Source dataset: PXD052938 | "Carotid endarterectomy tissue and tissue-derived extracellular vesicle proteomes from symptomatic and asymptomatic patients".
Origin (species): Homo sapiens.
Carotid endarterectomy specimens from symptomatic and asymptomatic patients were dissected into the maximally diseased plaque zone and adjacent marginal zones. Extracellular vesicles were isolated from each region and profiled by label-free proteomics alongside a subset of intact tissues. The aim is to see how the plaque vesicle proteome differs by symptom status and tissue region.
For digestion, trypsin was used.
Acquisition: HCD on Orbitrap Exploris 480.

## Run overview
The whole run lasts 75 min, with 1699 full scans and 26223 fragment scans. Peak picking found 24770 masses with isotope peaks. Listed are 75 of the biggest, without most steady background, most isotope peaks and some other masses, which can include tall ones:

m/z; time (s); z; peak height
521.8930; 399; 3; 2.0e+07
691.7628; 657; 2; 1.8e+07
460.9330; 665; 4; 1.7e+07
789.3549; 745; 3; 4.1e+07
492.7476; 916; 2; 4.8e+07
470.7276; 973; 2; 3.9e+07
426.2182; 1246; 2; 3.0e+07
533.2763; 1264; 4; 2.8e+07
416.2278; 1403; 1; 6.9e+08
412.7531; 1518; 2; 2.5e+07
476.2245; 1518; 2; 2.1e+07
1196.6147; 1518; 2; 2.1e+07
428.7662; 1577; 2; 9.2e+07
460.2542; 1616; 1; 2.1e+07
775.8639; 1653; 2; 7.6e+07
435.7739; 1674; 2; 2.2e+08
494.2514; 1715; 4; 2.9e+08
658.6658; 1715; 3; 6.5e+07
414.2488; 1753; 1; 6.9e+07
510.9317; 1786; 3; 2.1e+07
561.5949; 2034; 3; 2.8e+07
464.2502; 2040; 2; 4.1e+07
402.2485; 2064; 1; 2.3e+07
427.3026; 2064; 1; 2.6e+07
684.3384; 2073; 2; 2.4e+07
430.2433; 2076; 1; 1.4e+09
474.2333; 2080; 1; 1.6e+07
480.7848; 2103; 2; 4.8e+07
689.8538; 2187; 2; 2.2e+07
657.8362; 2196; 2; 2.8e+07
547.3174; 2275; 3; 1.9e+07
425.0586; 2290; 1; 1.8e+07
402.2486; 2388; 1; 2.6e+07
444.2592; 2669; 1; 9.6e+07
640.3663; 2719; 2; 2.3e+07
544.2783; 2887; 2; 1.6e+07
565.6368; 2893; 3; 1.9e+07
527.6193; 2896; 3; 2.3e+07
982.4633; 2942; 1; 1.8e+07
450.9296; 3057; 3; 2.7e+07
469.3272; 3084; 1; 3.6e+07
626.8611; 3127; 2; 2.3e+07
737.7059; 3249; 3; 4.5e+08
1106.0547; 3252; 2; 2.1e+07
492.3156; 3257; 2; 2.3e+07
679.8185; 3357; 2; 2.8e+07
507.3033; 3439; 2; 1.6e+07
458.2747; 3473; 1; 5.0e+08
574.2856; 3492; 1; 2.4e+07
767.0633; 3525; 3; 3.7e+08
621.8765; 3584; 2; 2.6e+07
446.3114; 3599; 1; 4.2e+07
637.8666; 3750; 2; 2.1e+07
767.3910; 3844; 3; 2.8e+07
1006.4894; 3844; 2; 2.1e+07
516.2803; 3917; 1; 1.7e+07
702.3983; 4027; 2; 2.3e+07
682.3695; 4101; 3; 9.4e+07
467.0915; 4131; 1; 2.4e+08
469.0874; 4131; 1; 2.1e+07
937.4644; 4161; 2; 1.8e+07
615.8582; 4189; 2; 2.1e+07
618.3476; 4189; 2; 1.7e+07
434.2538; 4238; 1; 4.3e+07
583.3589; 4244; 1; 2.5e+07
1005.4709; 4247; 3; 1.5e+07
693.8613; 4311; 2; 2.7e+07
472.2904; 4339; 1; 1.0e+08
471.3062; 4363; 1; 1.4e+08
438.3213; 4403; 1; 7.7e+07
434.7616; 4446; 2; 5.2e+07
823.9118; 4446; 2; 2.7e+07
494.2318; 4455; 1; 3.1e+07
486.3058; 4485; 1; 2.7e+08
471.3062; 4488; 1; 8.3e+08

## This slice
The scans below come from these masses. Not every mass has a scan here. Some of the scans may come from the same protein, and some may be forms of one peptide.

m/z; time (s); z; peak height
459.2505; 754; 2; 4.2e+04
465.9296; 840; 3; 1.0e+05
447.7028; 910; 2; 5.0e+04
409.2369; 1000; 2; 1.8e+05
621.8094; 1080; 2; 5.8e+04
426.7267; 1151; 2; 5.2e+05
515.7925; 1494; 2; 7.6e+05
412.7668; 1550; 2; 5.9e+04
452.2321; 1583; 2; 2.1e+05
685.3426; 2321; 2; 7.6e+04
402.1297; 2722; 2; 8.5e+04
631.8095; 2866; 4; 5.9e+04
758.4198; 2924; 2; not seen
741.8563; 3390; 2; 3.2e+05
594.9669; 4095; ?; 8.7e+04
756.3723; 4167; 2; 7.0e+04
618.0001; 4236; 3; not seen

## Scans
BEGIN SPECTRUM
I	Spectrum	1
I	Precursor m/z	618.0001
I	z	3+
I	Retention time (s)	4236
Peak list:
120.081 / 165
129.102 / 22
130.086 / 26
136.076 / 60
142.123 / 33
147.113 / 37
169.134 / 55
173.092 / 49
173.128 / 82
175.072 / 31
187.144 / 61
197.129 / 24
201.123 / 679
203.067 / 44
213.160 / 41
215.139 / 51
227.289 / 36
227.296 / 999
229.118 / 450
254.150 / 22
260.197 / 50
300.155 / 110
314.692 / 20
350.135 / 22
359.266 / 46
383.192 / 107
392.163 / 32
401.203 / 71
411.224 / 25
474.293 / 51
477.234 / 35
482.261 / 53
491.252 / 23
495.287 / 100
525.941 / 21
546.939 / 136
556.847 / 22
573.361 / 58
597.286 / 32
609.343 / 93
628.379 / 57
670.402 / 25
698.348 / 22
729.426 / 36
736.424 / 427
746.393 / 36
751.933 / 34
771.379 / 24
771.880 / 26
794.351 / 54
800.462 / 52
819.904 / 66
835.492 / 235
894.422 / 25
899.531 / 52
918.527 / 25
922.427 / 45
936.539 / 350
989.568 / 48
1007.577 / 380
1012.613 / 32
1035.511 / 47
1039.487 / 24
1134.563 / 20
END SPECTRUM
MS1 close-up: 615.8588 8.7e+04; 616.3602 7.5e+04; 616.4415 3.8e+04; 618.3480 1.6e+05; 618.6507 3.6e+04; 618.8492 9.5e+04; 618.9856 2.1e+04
Fragment ions: 147.113 [y(1)]; 628.379 [y(5)]; 314.692 [y(5)^2]; 729.426 [y(6)]; 800.462 [y(7)]; 899.531 [y(8)]; 1012.613 [y(9)]; 670.402 [y(12)^2]; 751.933 [y(13)^2]; 203.067 [b(2)]; 350.135 [b(3)]; 129.102 [y(1)-H2O]; 130.086 [y(1)-NH3]; 175.072 [a(2)]; 120.081 [imm. F]; 136.076 [imm. Y]
Match: SDFYDIVLVATPLN[Deamidated]RK (80%)

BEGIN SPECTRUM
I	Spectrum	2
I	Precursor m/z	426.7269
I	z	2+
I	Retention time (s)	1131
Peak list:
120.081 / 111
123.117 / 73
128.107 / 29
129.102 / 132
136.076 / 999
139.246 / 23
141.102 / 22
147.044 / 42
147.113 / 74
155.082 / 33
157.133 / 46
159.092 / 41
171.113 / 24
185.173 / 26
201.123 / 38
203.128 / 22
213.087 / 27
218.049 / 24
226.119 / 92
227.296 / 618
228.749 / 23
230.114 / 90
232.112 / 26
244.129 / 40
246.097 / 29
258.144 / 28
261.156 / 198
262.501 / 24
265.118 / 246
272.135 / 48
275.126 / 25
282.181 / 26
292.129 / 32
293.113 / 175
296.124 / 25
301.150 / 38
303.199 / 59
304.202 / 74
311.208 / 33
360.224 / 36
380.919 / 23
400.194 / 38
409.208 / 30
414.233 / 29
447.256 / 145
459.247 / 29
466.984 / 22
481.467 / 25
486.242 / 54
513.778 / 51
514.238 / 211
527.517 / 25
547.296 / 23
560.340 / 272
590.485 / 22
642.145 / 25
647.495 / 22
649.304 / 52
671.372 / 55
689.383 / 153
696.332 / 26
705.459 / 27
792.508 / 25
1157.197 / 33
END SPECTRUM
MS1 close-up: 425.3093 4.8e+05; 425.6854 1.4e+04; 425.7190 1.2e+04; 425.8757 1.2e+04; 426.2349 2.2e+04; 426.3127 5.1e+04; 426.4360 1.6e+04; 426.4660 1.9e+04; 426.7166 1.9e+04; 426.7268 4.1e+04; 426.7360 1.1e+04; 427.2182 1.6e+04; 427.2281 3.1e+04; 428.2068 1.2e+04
Fragment ions: 147.113 [y(1)]; 261.156 [y(2)]; 447.256 [y(4)]; 560.340 [y(5)]; 689.383 [y(6)]; 293.113 [b(2)]; 129.102 [y(1)-H2O]; 244.129 [y(2)-NH3]; 671.372 [y(6)-H2O]; 265.118 [a(2)]; 301.150 [internal VSN]; 414.233 [internal IVSN]; 136.076 [imm. Y]
Match: YEIVSNK (95%)

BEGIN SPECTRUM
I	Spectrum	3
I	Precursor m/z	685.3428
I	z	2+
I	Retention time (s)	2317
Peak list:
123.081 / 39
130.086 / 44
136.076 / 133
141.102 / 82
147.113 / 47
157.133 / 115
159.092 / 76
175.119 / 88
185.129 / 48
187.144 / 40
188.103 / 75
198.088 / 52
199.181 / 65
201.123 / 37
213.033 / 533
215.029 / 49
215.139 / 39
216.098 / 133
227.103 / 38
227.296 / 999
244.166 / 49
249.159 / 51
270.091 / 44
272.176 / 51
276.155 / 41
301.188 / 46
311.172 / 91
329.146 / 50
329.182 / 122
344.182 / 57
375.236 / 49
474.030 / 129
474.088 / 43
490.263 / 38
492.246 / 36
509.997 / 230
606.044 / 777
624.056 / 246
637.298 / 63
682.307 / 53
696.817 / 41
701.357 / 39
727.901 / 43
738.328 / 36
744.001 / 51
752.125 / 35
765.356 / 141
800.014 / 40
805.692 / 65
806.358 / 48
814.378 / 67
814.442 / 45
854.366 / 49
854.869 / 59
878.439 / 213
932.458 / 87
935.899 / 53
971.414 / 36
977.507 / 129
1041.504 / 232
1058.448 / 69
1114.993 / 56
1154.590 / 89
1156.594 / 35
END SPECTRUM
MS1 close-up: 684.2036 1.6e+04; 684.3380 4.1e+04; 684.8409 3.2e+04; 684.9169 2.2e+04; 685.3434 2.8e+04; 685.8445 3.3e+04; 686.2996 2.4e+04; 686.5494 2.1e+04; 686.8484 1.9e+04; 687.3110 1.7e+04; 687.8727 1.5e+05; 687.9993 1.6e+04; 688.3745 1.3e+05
Fragment ions: 175.119 [y(1)]; 375.236 [y(3)]; 490.263 [y(4)]; 637.298 [y(5)]; 765.356 [y(6)]; 878.439 [y(7)]; 1041.504 [y(8)]; 1154.590 [y(9)]; 216.098 [b(2)]; 329.182 [b(3)]; 492.246 [b(4)]; 701.357 [y(6)-CH4SO]; 814.442 [y(7)-CH4SO]; 977.507 [y(8)-CH4SO]; 198.088 [b(2)-H2O]; 311.172 [b(3)-H2O]; 188.103 [a(2)]; 301.188 [a(3)]; 136.076 [imm. Y]
Match: NTLYLQM[Oxidation]N[Deamidated]SLR (99%)

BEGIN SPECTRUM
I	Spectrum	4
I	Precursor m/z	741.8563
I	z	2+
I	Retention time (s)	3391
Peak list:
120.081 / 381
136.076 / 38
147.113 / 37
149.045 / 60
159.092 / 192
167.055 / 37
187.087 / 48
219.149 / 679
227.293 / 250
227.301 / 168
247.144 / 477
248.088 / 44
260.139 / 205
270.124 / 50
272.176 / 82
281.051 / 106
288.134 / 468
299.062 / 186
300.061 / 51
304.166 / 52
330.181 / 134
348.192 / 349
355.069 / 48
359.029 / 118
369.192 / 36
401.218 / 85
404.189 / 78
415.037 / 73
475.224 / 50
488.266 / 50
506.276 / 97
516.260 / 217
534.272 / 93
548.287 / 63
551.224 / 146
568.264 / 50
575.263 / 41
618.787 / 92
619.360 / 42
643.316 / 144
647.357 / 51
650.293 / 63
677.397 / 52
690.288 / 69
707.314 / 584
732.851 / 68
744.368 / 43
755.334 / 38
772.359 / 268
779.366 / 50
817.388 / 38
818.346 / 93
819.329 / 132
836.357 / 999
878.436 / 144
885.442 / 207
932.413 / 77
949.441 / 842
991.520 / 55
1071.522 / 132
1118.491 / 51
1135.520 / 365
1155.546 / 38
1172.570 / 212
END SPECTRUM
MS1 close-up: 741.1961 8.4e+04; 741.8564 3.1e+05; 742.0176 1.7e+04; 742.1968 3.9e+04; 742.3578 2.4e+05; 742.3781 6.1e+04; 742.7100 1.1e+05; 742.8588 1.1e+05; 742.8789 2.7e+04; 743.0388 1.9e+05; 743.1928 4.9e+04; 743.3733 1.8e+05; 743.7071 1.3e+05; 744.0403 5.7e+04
Fragment ions: 248.088 [y(2)]; 404.189 [y(3)]; 551.224 [y(4)]; 650.293 [y(5)]; 707.314 [y(6)]; 836.357 [y(7)]; 949.441 [y(8)]; 475.224 [y(8)^2]; 1135.520 [y(9)]; 568.264 [y(9)^2]; 618.787 [y(10)^2]; 247.144 [b(2)]; 348.192 [b(3)]; 534.272 [b(4)]; 647.357 [b(5)]; 643.316 [y(6)-CH4SO]; 690.288 [y(6)-NH3]; 772.359 [y(7)-CH4SO]; 818.346 [y(7)-H2O]; 819.329 [y(7)-NH3]; 885.442 [y(8)-CH4SO]; 932.413 [y(8)-NH3]; 1071.522 [y(9)-CH4SO]; 1118.491 [y(9)-NH3]; 1172.570 [y(10)-CH4SO]; 330.181 [b(3)-H2O]; 516.260 [b(4)-H2O]; 219.149 [a(2)]; 506.276 [a(4)]; 619.360 [a(5)]; 732.851 [p-H2O^2]; 260.139 [internal TW-CO]; 270.124 [internal TW-H2O]; 288.134 [internal TW]; 401.218 [internal TWI]; 120.081 [imm. F]; 159.092 [imm. W]
Match: FVTWIEGVM[Oxidation]RN[Deamidated]N (95%)

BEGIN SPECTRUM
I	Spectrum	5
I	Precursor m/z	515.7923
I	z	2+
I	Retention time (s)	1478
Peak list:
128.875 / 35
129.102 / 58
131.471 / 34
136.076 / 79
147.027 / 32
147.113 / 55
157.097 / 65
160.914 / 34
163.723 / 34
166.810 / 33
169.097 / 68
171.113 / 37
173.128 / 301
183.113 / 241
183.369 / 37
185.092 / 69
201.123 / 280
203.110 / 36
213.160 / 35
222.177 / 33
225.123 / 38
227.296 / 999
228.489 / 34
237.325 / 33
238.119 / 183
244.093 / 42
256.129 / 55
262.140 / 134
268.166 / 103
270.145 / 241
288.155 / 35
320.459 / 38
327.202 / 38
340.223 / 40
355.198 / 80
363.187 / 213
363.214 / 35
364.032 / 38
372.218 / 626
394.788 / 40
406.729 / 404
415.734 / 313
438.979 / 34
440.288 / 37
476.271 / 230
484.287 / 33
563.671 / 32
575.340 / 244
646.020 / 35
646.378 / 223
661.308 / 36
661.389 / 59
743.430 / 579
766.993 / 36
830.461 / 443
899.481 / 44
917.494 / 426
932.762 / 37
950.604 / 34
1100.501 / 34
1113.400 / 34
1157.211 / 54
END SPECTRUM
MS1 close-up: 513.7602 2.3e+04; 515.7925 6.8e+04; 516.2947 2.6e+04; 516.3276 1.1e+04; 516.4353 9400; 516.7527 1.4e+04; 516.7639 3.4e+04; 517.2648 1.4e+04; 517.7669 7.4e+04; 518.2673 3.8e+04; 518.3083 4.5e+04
Fragment ions: 147.113 [y(1)]; 262.140 [y(2)]; 363.187 [y(3)]; 476.271 [y(4)]; 575.340 [y(5)]; 646.378 [y(6)]; 743.430 [y(7)]; 372.218 [y(7)^2]; 830.461 [y(8)]; 415.734 [y(8)^2]; 917.494 [y(9)]; 201.123 [b(2)]; 288.155 [b(3)]; 129.102 [y(1)-H2O]; 363.214 [y(7)-H2O^2]; 406.729 [y(8)-H2O^2]; 899.481 [y(9)-H2O]; 183.113 [b(2)-H2O]; 270.145 [b(3)-H2O]; 173.128 [a(2)]; 157.097 [internal SP-CO]; 169.097 [internal PA]; 171.113 [internal AV]; 185.092 [internal SP]; 213.160 [internal VI]; 238.119 [internal SPA-H2O]; 256.129 [internal SPA]; 268.166 [internal PAV]; 355.198 [internal SPAV]
Match: LSSPAVITDK (99%)

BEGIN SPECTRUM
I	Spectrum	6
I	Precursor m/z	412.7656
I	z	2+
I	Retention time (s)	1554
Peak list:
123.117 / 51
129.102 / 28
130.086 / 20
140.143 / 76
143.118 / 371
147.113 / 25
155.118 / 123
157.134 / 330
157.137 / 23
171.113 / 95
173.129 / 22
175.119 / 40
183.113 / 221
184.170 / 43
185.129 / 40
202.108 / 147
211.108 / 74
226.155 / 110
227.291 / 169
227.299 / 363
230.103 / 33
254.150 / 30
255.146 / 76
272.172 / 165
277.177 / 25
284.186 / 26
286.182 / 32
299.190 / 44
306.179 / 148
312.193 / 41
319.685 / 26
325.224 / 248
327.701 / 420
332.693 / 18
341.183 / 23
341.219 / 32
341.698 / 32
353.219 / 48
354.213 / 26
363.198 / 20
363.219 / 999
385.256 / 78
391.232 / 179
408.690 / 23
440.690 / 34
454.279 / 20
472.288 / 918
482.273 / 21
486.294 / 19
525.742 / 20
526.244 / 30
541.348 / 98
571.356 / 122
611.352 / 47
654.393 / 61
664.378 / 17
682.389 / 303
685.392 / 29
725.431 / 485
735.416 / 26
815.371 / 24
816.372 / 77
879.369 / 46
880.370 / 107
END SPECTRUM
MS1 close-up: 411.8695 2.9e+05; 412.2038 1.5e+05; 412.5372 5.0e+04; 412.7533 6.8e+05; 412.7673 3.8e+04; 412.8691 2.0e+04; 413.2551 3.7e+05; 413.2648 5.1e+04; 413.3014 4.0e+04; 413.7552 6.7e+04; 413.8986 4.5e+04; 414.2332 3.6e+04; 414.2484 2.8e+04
Fragment ions: 147.113 [y(1)]; 486.294 [y(4)]; 129.102 [y(1)-H2O]; 130.086 [y(1)-NH3]; 299.190 [y(5)-NH3^2]
Match: LPKPLEK (40%)

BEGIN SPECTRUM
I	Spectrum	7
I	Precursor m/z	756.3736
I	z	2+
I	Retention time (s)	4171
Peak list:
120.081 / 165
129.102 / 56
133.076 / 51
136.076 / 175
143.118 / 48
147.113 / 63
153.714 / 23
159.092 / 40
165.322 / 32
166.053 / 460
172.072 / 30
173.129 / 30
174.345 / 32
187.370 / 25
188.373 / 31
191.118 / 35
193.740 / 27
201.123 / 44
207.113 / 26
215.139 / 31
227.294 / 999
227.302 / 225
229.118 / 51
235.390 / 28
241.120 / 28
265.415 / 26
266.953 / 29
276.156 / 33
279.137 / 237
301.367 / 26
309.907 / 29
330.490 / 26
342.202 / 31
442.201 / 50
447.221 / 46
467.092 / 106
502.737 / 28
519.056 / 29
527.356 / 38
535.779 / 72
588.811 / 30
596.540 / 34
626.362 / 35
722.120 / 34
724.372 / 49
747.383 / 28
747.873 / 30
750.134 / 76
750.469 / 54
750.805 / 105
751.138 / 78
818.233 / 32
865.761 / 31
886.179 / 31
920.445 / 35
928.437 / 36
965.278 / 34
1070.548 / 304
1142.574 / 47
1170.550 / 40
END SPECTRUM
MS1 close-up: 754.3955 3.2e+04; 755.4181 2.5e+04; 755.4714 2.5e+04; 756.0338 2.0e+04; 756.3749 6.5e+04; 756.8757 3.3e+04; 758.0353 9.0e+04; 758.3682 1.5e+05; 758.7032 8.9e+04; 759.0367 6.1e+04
Fragment ions: 166.053 [y(1)]; 279.137 [y(2)]; 442.201 [y(3)]; 1170.550 [y(10)]; 229.118 [b(2)]; 342.202 [b(3)]; 626.362 [b(6)]; 1070.548 [b(10)]; 535.779 [b(10)^2]; 215.139 [y(2)-CH4SO]; 201.123 [a(2)]; 724.372 [p-CH4SO^2]; 136.076 [imm. Y]
Match: LDLAGRDLTDYLM[Oxidation] (99%)

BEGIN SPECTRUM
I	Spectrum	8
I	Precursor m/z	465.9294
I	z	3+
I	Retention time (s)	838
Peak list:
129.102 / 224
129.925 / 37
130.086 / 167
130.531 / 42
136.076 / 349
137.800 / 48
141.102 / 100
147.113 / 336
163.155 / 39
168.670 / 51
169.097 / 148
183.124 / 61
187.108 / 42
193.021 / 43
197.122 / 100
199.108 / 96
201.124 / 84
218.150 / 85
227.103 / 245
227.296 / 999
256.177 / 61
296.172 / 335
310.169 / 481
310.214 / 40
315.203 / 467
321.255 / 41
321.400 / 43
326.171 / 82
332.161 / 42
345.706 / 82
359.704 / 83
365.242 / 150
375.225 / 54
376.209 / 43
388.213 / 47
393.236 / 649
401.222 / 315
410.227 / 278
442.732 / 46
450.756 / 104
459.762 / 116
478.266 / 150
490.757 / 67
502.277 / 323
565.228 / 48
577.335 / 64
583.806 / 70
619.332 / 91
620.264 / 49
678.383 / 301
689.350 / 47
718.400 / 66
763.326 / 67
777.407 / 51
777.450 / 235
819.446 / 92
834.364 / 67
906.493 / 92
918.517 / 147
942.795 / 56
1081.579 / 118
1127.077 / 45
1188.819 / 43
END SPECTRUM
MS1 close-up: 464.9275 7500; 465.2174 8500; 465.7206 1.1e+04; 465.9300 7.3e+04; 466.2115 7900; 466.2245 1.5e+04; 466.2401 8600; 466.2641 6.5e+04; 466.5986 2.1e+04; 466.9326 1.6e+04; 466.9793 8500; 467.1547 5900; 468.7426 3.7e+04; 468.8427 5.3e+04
Fragment ions: 147.113 [y(1)]; 218.150 [y(2)]; 315.203 [y(3)]; 478.266 [y(4)]; 577.335 [y(5)]; 678.383 [y(6)]; 777.450 [y(7)]; 906.493 [y(8)]; 502.277 [y(9)^2]; 256.177 [b(2)]; 393.236 [b(3)]; 197.122 [b(3)^2]; 619.332 [b(5)]; 310.169 [b(5)^2]; 718.400 [b(6)]; 359.704 [b(6)^2]; 819.446 [b(7)]; 410.227 [b(7)^2]; 918.517 [b(8)]; 459.762 [b(8)^2]; 1081.579 [b(9)]; 129.102 [y(1)-H2O]; 130.086 [y(1)-NH3]; 201.124 [y(2)-NH3]; 375.225 [b(3)-H2O]; 376.209 [b(3)-NH3]; 401.222 [b(7)-H2O^2]; 450.756 [b(8)-H2O^2]; 365.242 [a(3)]; 141.102 [internal PA-CO]; 169.097 [internal PA]; 199.108 [internal PQ[Deamidated]-CO]; 227.103 [internal PQ[Deamidated]]; 326.171 [internal PQ[Deamidated]V]; 332.161 [internal YPA]; 689.350 [internal PQ[Deamidated]VTVY]; 136.076 [imm. Y]
Match: RVHPQ[Deamidated]VTVYPAK (99%)

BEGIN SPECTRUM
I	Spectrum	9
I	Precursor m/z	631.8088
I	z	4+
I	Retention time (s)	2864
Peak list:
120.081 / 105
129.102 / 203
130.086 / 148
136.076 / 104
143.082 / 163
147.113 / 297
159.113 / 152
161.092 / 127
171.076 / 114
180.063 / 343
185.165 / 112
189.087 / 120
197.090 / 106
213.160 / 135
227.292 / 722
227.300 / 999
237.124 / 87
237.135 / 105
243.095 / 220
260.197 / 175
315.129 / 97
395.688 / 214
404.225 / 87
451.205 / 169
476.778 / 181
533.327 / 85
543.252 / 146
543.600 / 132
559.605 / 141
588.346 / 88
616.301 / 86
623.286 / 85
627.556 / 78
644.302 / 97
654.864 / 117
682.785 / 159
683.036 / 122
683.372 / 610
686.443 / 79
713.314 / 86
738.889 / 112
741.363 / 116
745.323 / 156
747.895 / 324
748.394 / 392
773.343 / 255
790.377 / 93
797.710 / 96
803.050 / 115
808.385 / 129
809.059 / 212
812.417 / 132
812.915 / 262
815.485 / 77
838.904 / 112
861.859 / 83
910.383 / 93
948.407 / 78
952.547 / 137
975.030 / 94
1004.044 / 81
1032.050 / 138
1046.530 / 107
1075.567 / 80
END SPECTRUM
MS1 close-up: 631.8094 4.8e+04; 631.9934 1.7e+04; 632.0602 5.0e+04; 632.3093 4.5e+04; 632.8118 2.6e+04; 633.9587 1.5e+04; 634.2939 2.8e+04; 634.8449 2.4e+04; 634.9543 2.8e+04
Fragment ions: 147.113 [y(1)]; 260.197 [y(2)]; 686.443 [y(6)]; 815.485 [y(7)]; 952.547 [y(8)]; 476.778 [y(8)^2]; 654.864 [y(12)^2]; 683.372 [y(13)^2]; 747.895 [y(14)^2]; 812.417 [y(15)^2]; 809.059 [y(22)^3]; 543.252 [b(5)]; 644.302 [b(6)]; 773.343 [b(7)]; 451.205 [b(8)^2]; 130.086 [y(1)-NH3]; 738.889 [y(14)-H2O^2]; 129.102 [a(2)]; 616.301 [a(6)]; 627.556 [p-NH3^4]; 315.129 [internal GGEA]; 748.394 [y(14)^2+i]
Match: VGDRN[Deamidated]TEQEEGGEAVHEVEVVIK (95%)

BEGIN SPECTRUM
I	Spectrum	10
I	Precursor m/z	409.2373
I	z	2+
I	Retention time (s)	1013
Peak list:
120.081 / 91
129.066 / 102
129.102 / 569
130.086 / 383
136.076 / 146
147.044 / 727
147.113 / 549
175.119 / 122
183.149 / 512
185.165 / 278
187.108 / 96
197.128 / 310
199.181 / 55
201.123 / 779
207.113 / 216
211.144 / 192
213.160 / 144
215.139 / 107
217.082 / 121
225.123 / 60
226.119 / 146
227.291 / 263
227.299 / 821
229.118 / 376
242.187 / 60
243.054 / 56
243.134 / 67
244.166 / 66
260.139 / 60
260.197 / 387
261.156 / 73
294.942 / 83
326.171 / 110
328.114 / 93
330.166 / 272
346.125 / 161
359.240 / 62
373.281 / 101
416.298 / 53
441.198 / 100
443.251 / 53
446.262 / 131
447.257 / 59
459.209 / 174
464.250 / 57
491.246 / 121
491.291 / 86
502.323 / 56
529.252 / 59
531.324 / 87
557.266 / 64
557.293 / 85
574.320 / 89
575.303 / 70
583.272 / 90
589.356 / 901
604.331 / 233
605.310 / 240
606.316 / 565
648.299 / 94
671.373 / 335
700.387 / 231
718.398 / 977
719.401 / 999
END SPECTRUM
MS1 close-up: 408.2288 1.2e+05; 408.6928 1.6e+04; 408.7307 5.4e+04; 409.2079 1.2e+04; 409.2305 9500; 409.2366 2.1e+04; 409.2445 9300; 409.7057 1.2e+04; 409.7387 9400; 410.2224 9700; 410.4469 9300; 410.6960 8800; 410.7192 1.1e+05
Fragment ions: 147.113 [y(1)]; 260.197 [y(2)]; 373.281 [y(3)]; 502.323 [y(4)]; 589.356 [y(5)]; 718.398 [y(6)]; 229.118 [b(2)]; 129.102 [y(1)-H2O]; 130.086 [y(1)-NH3]; 242.187 [y(2)-H2O]; 700.387 [y(6)-H2O]; 201.123 [a(2)]; 328.114 [internal ESE-H2O]; 330.166 [internal SEL]; 346.125 [internal ESE]; 443.251 [internal SELI]; 459.209 [internal ESEL]
Match: VESELIK (99%)

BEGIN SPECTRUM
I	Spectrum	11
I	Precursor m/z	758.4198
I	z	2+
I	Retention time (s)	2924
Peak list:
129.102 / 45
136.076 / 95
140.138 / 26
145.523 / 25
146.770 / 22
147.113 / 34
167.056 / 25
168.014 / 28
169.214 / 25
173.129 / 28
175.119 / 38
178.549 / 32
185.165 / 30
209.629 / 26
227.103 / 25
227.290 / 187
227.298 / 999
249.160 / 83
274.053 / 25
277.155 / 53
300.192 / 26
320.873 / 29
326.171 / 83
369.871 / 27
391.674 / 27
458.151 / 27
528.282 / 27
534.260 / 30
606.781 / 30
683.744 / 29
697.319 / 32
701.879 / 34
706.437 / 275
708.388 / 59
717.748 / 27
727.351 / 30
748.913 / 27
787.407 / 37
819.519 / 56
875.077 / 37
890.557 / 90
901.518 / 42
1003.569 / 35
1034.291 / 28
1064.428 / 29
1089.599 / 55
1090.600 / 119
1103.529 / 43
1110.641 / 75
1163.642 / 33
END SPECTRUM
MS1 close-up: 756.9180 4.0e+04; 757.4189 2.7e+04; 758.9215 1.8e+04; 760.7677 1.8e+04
Fragment ions: 175.119 [y(1)]; 706.437 [y(6)]; 819.519 [y(7)]; 890.557 [y(8)]; 1110.641 [y(10)]; 701.879 [y(12)^2]; 277.155 [b(2)]; 697.319 [b(6)]; 249.160 [a(2)]; 136.076 [imm. Y]
Match: IYEGYALPHAILR (99%)

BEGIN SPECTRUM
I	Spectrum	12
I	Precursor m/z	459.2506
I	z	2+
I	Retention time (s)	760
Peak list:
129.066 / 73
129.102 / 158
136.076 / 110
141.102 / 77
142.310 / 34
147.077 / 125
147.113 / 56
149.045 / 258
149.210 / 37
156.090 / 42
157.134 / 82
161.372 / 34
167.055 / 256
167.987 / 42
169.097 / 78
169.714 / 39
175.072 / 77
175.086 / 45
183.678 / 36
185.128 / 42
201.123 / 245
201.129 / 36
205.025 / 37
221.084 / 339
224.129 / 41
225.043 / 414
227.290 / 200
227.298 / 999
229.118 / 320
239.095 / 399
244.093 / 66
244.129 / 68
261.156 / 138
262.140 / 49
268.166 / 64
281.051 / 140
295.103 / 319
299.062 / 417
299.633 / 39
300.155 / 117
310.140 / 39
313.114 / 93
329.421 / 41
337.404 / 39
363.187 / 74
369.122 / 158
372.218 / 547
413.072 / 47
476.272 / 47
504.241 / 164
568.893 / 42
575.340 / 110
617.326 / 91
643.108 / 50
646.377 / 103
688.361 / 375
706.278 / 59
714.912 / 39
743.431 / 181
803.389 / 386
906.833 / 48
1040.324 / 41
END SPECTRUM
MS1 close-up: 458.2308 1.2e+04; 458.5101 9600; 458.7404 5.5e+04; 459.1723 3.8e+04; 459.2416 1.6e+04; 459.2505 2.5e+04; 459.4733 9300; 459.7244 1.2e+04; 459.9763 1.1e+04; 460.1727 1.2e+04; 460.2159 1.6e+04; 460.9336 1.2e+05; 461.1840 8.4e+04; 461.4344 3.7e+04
Relative to scan 5, this peptide measures about 113.08 Da lighter. Recurring here: scan 5's y(1), y(2), y(3), y(4), y(5), y(6), y(7) and y(7)^2. Moved by the same mass: that scan's b(3) to 175.072 (b(2) here).
Fragment ions: 147.113 [y(1)]; 262.140 [y(2)]; 363.187 [y(3)]; 476.272 [y(4)]; 575.340 [y(5)]; 646.377 [y(6)]; 743.431 [y(7)]; 372.218 [y(7)^2]; 175.072 [b(2)]; 129.102 [y(1)-H2O]; 147.077 [a(2)]; 244.129 [a(3)]
Match: SSPAVITDK (99%)

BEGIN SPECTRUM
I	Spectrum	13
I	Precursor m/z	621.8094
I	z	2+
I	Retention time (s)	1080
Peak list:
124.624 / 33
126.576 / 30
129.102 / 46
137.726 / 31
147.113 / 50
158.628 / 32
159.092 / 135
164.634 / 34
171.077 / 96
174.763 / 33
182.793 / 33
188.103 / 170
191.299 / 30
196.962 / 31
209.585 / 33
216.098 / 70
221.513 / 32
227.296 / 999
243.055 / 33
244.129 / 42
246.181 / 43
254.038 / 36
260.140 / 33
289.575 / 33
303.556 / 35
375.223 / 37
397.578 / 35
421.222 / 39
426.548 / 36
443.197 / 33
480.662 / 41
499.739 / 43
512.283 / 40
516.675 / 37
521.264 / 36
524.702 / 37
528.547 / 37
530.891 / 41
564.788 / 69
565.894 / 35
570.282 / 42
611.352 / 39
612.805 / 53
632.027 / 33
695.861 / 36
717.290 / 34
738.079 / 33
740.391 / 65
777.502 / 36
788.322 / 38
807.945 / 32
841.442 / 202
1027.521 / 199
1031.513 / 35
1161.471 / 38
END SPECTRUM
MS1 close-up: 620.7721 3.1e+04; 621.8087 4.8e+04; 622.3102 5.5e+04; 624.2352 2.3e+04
Fragment ions: 147.113 [y(1)]; 246.181 [y(2)]; 375.223 [y(3)]; 512.283 [y(4)]; 611.352 [y(5)]; 740.391 [y(6)]; 841.442 [y(7)]; 421.222 [y(7)^2]; 1027.521 [y(8)]; 564.788 [y(9)^2]; 216.098 [b(2)]; 129.102 [y(1)-H2O]; 188.103 [a(2)]; 612.805 [p-H2O^2]; 159.092 [imm. W]
Match: NTWTEVHEVK (99%)

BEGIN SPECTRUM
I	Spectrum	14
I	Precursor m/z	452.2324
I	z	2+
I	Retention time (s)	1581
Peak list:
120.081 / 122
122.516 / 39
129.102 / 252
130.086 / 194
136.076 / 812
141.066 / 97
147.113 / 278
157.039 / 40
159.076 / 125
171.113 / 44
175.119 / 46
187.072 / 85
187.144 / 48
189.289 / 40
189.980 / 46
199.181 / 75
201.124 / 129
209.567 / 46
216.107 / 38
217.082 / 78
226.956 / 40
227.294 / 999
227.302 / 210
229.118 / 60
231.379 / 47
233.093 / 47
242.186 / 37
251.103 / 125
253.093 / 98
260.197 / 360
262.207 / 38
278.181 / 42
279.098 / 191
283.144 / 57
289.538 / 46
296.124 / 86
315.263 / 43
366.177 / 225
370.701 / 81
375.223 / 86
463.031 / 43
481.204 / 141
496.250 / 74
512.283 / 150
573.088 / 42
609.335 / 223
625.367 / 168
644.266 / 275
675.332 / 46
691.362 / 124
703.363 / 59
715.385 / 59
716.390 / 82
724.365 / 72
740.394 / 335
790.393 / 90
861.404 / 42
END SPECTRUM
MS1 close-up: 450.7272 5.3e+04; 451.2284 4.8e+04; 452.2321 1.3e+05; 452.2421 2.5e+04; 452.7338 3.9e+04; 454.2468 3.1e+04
Fragment ions: 147.113 [y(1)]; 260.197 [y(2)]; 229.118 [b(2)]; 366.177 [b(3)]; 481.204 [b(4)]; 644.266 [b(5)]; 129.102 [y(1)-H2O]; 130.086 [y(1)-NH3]; 242.186 [y(2)-H2O]; 201.124 [a(2)]; 136.076 [imm. Y]
Match: DIHDYIK (90%)

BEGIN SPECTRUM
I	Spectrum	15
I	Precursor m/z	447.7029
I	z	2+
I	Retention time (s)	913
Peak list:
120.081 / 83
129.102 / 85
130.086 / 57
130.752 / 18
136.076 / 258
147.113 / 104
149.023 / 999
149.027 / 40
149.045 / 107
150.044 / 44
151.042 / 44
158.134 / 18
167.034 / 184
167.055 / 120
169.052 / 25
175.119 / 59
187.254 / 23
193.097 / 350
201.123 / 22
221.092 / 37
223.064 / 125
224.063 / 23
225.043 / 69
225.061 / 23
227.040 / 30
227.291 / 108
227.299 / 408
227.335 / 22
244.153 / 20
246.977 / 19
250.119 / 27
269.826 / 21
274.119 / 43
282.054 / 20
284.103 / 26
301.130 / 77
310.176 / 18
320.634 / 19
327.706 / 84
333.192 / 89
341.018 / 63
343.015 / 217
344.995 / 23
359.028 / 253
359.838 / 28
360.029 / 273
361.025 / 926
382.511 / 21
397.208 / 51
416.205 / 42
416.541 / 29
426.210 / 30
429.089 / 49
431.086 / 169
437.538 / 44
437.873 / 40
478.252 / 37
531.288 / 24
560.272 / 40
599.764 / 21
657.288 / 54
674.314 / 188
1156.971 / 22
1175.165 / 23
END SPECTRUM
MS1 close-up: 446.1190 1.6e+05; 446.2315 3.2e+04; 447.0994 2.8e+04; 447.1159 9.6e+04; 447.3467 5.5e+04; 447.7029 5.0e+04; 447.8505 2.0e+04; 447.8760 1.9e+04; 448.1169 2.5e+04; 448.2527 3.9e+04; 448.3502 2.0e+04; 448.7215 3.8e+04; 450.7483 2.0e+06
Fragment ions: 147.113 [y(1)]; 310.176 [y(2)]; 397.208 [y(3)]; 560.272 [y(4)]; 674.314 [y(5)]; 221.092 [b(2)]; 129.102 [y(1)-H2O]; 130.086 [y(1)-NH3]; 657.288 [y(5)-NH3]; 193.097 [a(2)]; 136.076 [imm. Y]
Match: GYNYSYK (99%)

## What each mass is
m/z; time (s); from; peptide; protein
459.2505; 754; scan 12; SSPAVITDK; PLG
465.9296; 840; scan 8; RVHPQ[Deamidated]VTVYPAK; HLA-DRB3
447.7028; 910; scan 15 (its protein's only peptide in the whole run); GYNYSYK; FCN2 (rests on one peptide)
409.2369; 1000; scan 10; VESELIK; PROS1 (or a close relative)
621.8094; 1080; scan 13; NTWTEVHEVK; IL4I1
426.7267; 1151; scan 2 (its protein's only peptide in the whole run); YEIVSNK; SAMHD1 (rests on one peptide)
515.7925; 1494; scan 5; LSSPAVITDK; PLG
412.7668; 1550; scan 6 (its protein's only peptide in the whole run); LPKPLEK (only a guess); CCNB1, if the peptide is right (rests on one peptide)
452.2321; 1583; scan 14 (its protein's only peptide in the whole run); DIHDYIK; UNC13C (rests on one peptide)
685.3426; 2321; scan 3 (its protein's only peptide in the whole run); NTLYLQM[Oxidation]N[Deamidated]SLR; IGHV3-23 (or a close relative) (rests on one peptide)
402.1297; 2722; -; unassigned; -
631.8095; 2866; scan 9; VGDRN[Deamidated]TEQEEGGEAVHEVEVVIK; F10
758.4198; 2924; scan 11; IYEGYALPHAILR; ACTG1 (or a close relative)
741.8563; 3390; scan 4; FVTWIEGVM[Oxidation]RN[Deamidated]N; PLG
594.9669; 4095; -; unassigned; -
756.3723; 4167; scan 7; LDLAGRDLTDYLM[Oxidation]; ACTG1 (or a close relative)
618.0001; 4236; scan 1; SDFYDIVLVATPLN[Deamidated]RK (uncertain); PCYOX1, if the peptide is right

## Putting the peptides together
- Scans 4, 5 and 12: 3 peptides of Plasminogen (PLG, P00747). These scans cover residues 671-680 and 799-810 of its 810 residues.
- Scans 7 and 11: 2 peptides of Actin, cytoplasmic 2 (ACTG1, P63261). These scans cover residues 165-190 of its 375 residues. Each could also come from a close relative.